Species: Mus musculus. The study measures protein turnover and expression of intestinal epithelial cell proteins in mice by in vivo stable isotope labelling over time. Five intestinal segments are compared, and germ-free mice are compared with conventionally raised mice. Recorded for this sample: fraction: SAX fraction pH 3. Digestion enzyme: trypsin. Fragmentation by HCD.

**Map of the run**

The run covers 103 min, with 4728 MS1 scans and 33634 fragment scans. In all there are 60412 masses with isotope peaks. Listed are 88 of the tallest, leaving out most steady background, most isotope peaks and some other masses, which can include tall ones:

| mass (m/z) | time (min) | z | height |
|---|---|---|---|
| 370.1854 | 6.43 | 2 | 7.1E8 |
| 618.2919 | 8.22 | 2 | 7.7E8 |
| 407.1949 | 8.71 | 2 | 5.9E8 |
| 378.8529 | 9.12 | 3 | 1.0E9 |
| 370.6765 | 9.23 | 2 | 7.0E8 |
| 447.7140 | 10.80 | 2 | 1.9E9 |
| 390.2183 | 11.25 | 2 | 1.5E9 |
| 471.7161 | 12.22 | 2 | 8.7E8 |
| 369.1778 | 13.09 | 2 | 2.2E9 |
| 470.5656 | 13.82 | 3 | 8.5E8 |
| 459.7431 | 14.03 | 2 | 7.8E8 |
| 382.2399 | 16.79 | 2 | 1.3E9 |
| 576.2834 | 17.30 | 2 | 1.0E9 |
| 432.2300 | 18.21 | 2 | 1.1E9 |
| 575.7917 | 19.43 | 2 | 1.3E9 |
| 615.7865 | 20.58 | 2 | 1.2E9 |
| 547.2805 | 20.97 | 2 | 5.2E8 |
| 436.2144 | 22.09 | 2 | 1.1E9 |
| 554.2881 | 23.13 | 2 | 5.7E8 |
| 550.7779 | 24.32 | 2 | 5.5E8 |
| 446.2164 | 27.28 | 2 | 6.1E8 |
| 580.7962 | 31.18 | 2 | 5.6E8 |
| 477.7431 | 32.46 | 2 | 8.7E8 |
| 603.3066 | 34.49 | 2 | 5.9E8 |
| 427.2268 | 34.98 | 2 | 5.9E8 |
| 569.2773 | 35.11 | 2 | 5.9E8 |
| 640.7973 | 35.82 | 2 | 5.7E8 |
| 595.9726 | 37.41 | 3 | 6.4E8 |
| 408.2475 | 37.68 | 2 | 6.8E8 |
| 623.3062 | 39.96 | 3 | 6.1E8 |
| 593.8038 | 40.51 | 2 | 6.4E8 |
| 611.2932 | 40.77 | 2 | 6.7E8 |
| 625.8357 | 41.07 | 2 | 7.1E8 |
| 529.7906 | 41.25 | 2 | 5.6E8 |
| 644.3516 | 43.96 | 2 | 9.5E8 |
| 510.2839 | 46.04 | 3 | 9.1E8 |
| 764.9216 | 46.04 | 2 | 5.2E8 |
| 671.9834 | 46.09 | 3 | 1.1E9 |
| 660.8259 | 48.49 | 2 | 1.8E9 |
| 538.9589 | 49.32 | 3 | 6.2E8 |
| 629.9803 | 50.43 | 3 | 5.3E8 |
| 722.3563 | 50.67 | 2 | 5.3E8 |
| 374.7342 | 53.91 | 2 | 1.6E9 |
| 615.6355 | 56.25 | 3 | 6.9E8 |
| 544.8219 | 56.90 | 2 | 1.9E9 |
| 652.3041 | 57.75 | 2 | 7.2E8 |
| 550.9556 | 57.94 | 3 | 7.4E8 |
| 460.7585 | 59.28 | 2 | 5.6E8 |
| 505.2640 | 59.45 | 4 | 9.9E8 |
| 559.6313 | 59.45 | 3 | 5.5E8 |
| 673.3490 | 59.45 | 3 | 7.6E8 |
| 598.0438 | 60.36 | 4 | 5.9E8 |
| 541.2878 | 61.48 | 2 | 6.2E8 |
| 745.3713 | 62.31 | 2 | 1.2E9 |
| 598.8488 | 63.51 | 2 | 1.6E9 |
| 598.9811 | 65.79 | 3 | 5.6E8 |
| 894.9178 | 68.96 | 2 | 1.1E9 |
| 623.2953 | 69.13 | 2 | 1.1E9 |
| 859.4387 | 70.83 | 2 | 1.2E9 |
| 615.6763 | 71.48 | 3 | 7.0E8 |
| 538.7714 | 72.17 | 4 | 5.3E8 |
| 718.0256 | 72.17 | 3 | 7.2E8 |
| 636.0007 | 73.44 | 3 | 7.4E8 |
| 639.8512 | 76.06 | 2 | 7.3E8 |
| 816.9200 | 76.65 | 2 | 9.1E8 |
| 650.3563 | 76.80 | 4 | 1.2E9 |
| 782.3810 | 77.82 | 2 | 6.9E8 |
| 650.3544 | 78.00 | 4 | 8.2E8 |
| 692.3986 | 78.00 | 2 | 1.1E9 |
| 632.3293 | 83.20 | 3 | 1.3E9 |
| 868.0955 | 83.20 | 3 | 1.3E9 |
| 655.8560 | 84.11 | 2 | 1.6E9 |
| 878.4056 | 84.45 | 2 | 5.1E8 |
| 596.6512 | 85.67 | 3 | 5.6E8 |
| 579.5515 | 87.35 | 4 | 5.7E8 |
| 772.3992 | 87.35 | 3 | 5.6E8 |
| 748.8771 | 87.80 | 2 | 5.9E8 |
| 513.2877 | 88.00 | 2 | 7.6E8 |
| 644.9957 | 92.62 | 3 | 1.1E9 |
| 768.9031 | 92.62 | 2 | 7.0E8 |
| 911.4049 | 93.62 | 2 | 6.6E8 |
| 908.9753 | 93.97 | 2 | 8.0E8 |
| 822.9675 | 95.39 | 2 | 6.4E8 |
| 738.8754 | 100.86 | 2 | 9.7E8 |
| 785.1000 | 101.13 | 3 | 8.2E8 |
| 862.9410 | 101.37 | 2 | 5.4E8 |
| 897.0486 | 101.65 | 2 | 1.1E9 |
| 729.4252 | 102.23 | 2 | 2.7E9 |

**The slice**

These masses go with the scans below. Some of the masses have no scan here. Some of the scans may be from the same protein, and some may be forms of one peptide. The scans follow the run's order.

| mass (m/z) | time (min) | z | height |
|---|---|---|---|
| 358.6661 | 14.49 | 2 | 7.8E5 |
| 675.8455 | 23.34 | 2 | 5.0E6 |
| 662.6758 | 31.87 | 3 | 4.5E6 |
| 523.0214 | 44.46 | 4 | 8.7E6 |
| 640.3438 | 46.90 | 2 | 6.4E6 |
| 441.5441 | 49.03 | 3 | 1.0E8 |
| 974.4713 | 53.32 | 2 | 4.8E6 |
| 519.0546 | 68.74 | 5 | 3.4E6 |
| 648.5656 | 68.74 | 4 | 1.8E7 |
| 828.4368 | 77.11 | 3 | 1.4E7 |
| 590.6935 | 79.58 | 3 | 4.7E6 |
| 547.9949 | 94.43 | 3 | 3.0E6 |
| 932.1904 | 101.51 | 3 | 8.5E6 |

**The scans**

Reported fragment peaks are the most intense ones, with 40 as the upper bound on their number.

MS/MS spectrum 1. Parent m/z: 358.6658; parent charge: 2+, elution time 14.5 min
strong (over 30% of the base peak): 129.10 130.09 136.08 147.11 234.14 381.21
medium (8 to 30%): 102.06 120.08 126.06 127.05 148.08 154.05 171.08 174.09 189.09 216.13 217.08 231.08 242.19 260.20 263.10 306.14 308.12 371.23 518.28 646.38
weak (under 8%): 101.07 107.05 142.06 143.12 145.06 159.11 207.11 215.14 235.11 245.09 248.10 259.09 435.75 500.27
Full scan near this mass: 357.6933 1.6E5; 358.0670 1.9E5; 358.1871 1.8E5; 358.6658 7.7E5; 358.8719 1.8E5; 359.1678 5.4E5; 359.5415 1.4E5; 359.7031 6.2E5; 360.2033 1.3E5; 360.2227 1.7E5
Potential peptides: no peptide assigned

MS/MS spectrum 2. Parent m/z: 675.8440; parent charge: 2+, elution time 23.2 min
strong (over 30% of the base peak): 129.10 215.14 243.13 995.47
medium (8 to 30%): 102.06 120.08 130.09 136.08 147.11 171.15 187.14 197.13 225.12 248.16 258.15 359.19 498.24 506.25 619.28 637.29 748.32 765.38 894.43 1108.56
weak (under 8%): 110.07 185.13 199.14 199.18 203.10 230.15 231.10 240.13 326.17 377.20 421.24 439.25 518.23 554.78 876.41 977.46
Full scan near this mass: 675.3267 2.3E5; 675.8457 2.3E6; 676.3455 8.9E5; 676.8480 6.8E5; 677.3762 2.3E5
Potential peptides:
1. ELITEKMEETK (confident, 99%)
Fragment matches:
102.06,a1
129.10,y1-H2O
130.09,y1-NH3
147.11,y1
203.10,int TE-CO
215.14,a2
225.12,b2-H2O
230.15,y2-H2O
231.10,int TE
240.13,int EK-H2O
243.13,b2
248.16,y2
258.15,int EK
359.19,y3-H2O
377.20,y3
439.25,b4-H2O
498.24,y8++
506.25,y4
518.23,int EKME
554.78,y9++
619.28,y5-H2O
637.29,y5
765.38,y6
876.41,y7-H2O
894.43,y7
977.46,y8-H2O
995.47,y8
1108.56,y9

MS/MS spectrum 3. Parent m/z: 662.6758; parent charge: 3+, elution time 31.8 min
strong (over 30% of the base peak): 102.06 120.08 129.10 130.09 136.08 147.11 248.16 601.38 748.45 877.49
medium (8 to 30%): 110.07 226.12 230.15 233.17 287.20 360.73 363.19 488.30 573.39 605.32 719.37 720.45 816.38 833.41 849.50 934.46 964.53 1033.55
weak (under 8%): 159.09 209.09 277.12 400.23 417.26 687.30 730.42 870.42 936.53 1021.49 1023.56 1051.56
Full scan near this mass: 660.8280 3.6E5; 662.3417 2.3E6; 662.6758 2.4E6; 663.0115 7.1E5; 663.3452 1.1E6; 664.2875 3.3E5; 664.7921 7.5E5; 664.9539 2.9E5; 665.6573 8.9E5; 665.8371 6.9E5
Potential peptides:
1. FIRALFESSTNNNKDTK with an M+1 precursor (confident, 99%)
Fragment matches:
102.06,E immonium
120.08,F immonium
129.10,y1-H2O
130.09,y1-NH3
147.11,y1
230.15,y2-H2O
233.17,a2
248.16,y2
277.12,int FE
363.19,y3
400.23,b3-NH3
417.26,b3
488.30,b4
573.39,a5
601.38,b5
605.32,y5
719.37,y6
720.45,a6
748.45,b6
816.38,y7-NH3
833.41,y7
849.50,a7
877.49,b7
934.46,y8
936.53,a8
964.53,b8
1021.49,y9
1023.56,a9
1033.55,b9-H2O
1051.56,b9

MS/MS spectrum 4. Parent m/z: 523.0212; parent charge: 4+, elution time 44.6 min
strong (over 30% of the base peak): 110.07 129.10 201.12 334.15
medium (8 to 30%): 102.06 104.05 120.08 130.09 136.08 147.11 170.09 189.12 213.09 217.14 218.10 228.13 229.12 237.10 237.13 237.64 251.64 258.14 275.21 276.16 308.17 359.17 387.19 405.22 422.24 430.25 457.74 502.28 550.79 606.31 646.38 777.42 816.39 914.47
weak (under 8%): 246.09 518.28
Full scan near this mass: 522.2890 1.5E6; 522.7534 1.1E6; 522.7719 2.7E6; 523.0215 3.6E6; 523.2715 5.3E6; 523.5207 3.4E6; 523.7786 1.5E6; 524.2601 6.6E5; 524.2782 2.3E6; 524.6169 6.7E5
Potential peptides:
1. VHAPPINMESVHMKIEEK (confident, 99%)
Fragment matches:
102.06,E immonium
104.05,M immonium
110.07,H immonium
129.10,y1-H2O
130.09,y1-NH3
147.11,y1
218.10,int NM-CO
228.13,int IN
237.13,b2
246.09,int NM
251.64,b5++
258.14,y2-H2O
276.16,y2
308.17,b3
359.17,int INM
387.19,y3-H2O
405.22,b4
422.24,int PPIN
457.74,y7++
502.28,b5
518.28,y4
550.79,y9++
606.31,y10-H2O++
646.38,y5
777.42,y6
914.47,y7

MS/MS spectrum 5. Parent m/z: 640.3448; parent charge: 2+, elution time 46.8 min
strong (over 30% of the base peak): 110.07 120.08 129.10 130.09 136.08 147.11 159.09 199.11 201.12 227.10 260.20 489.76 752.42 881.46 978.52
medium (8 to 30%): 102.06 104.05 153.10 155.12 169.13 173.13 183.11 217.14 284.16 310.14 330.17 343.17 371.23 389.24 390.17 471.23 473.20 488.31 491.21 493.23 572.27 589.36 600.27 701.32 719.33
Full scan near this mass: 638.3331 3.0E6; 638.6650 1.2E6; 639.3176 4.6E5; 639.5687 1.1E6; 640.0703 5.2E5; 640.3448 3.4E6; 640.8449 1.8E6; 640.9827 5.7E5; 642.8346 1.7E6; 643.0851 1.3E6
Potential peptides:
1. LSTPEYTVELK (confident, 99%)
Fragment matches:
102.06,E immonium
129.10,y1-H2O
130.09,y1-NH3
136.08,Y immonium
147.11,y1
173.13,a2
183.11,b2-H2O
199.11,int TP
201.12,b2
227.10,int PE
260.20,y2
284.16,b3-H2O
330.17,int TVE
371.23,y3-H2O
389.24,y3
390.17,int PEY
488.31,y4
489.76,y8++
491.21,int TPEY
493.23,int EYTV
589.36,y5
719.33,int PEYTVE
752.42,y6
881.46,y7
978.52,y8

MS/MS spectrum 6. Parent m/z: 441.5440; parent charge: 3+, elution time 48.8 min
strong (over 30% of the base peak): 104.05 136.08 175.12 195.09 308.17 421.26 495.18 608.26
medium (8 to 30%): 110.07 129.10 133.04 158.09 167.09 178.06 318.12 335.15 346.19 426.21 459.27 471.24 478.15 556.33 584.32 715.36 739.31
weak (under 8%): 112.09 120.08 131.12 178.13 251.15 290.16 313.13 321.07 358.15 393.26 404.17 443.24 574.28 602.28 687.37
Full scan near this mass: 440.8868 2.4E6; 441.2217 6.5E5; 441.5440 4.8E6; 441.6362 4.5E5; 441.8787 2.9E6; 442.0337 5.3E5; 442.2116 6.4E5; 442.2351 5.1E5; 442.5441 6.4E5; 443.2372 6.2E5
Potential peptides:
1. GHLLYMLC(cam)C(cam)R (confident, 99%)
Fragment matches:
104.05,M immonium
110.07,H immonium
112.09,R-NH3 immonium
133.04,C(cam) immonium
136.08,Y immonium
158.09,y1-NH3
167.09,a2
175.12,y1
195.09,b2
251.15,int HL
290.16,b3-H2O
308.17,b3
318.12,y2-NH3
321.07,int C(cam)C(cam)
335.15,y2
393.26,a4
421.26,b4
478.15,y3-NH3
495.18,y3
556.33,a5
584.32,b5
608.26,y4
687.37,a6
715.36,b6
739.31,y5

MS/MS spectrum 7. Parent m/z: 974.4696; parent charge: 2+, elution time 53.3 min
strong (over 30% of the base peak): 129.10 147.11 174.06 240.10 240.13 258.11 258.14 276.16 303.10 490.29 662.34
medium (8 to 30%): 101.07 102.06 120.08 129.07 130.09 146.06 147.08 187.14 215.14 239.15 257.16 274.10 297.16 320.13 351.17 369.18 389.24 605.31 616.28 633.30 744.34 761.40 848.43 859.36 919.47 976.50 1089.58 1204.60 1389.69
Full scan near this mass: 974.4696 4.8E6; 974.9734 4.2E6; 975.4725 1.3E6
Potential peptides:
1. (ac)-MEQKGQDLGASVGDTIEK (confident, 99%)
Fragment matches:
101.07,Q immonium
102.06,E immonium
129.07,int GA
129.10,y1-H2O
130.09,y1-NH3
146.06,a1
147.11,y1
174.06,b1
187.14,int TI-CO
215.14,int TI
240.10,int EQ-H2O
257.16,int QK
258.11,int EQ
258.14,y2-H2O
274.10,int GDT
276.16,y2
303.10,b2
389.24,y3
490.29,y4
605.31,y5
616.28,b5
662.34,y6
744.34,b6
761.40,y7
848.43,y8
859.36,b7
919.47,y9
976.50,y10
1089.58,y11
1204.60,y12
1389.69,y14

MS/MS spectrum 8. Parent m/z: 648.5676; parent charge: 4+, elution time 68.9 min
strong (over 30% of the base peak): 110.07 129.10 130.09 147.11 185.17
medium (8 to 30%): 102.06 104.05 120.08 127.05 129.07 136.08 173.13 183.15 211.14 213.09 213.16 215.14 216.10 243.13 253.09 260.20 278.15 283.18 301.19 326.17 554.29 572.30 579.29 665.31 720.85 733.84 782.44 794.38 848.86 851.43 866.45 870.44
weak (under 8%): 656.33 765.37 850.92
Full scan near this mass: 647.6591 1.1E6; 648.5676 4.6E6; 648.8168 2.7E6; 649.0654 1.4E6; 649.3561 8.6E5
Potential peptides:
1. AGSLKDPLLDDHGDFIRMC(cam)TAMK (probable, 90%)
Fragment matches:
104.05,M immonium
110.07,H immonium
120.08,F immonium
129.07,b2
129.10,y1-H2O
130.09,y1-NH3
147.11,y1
183.15,int PL-CO
211.14,int PL
213.09,int DP
216.10,b3
253.09,int DH
278.15,y2
326.17,int DPL
554.29,b6-H2O
572.30,b6
579.29,y9++
665.31,y11++
733.84,y12++
782.44,b8
848.86,y14++

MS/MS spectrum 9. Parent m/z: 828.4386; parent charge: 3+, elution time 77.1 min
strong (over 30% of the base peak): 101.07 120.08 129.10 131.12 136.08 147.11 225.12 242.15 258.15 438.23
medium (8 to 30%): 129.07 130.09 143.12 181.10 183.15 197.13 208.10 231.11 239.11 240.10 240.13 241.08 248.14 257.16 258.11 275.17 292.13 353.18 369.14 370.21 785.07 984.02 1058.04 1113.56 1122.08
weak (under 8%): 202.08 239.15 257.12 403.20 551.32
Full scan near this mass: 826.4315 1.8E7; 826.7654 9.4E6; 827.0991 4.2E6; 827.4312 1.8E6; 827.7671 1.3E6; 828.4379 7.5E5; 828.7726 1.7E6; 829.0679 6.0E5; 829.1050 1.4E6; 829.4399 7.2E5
Potential peptides:
1. LQQFFNERILKEEQELYQK (probable, 90%)
Fragment matches:
101.07,Q immonium
120.08,F immonium
129.10,y1-H2O
130.09,y1-NH3
136.08,Y immonium
147.11,y1
225.12,b2-NH3
240.10,int EQ-H2O
242.15,b2
257.12,int QQ
257.16,y2-H2O
258.11,int EQ
258.15,y2-NH3
275.17,y2
292.13,int YQ
353.18,b3-NH3
370.21,b3
438.23,y3
551.32,y4
984.02,y15++

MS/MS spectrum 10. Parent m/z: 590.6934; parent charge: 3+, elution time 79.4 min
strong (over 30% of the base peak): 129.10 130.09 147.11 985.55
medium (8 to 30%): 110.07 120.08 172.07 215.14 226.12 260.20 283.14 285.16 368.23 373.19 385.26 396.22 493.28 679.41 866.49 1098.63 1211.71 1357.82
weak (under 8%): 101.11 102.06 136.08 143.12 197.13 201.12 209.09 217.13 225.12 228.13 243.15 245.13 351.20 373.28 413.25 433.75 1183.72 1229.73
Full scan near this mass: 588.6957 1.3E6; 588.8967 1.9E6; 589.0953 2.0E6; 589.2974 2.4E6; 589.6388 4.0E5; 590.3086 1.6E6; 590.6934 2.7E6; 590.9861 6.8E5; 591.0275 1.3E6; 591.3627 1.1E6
Potential peptides:
1. KNGIPFQLRTIELLK (probable, 90%)
Fragment matches:
101.11,a1
102.06,E immonium
120.08,F immonium
129.10,y1-H2O
130.09,y1-NH3
147.11,y1
172.07,int NG
197.13,int TI-H2O
215.14,int TI
217.13,int PF-CO
226.12,b2-NH3
243.15,b2
245.13,int PF
260.20,y2
283.14,b3-NH3
285.16,int NGI
373.19,int PFQ
373.28,y3
385.26,a4
396.22,b4-NH3
413.25,b4
493.28,b5-NH3
679.41,y11++
1357.82,y11

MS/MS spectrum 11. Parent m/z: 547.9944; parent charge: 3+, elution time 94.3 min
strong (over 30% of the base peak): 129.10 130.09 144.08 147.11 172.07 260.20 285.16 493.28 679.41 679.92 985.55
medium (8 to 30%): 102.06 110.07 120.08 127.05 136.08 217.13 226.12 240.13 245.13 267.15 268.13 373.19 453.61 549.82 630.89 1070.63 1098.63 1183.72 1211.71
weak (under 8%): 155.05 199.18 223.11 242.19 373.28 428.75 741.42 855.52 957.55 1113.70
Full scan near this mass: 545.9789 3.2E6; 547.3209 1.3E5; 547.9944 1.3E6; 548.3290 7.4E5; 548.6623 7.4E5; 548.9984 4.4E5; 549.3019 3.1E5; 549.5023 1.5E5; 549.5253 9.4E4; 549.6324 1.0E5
Compared with scan 10, this peptide measures about 128.10 Da lighter. Shared peaks include scan 10's y1, y2, y3 and y11++. Moved by the same mass: that scan's b4 to 285.16 (b3 here).
Potential peptides:
1. NGIPFQLRTIELLK (confident, 99%)
Fragment matches:
102.06,E immonium
120.08,F immonium
129.10,y1-H2O
130.09,y1-NH3
144.08,a2
147.11,y1
155.05,b2-NH3
172.07,b2
217.13,int PF-CO
242.19,y2-H2O
245.13,int PF
260.20,y2
267.15,b3-H2O
268.13,b3-NH3
285.16,b3
373.19,int PFQ
373.28,y3
630.89,y10++
679.41,y11++
679.92,y11++ isotope
1113.70,y9

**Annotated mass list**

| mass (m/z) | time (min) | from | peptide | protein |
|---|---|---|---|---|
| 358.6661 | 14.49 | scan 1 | unassigned | - |
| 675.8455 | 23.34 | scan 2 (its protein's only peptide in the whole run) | ELITEKMEETK | Fam210a (rests on one peptide) |
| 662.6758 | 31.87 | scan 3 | FIRALFESSTNNNKDTK with an M+1 precursor | Myo6 |
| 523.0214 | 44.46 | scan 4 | VHAPPINMESVHMKIEEK | Arcn1 |
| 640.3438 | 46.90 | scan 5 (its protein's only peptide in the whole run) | LSTPEYTVELK | Arhgap27 (rests on one peptide) |
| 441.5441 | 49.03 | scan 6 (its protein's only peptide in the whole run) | GHLLYMLC(cam)C(cam)R | Defa6 (or a close relative) (rests on one peptide) |
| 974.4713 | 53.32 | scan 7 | (ac)-MEQKGQDLGASVGDTIEK | Pnp2 |
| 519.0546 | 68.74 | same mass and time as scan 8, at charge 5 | AGSLKDPLLDDHGDFIRMC(cam)TAMK | Myo6 |
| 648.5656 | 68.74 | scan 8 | AGSLKDPLLDDHGDFIRMC(cam)TAMK | Myo6 |
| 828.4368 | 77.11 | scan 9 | LQQFFNERILKEEQELYQK | Myo6 |
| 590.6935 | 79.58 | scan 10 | KNGIPFQLRTIELLK | Gstt3 |
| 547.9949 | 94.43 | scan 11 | NGIPFQLRTIELLK | Gstt3 |
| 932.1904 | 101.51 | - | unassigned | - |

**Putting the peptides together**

- Scans 3, 8 and 9: 3 peptides of Unconventional myosin-VI (Myo6, Q64331). These scans cover residues 303-325, 480-498 and 616-632 of its 1262 residues.
- Scans 10 and 11: 2 peptides of Glutathione S-transferase theta-3 (Gstt3, Q99L20). These scans cover residues 23-37 of its 241 residues.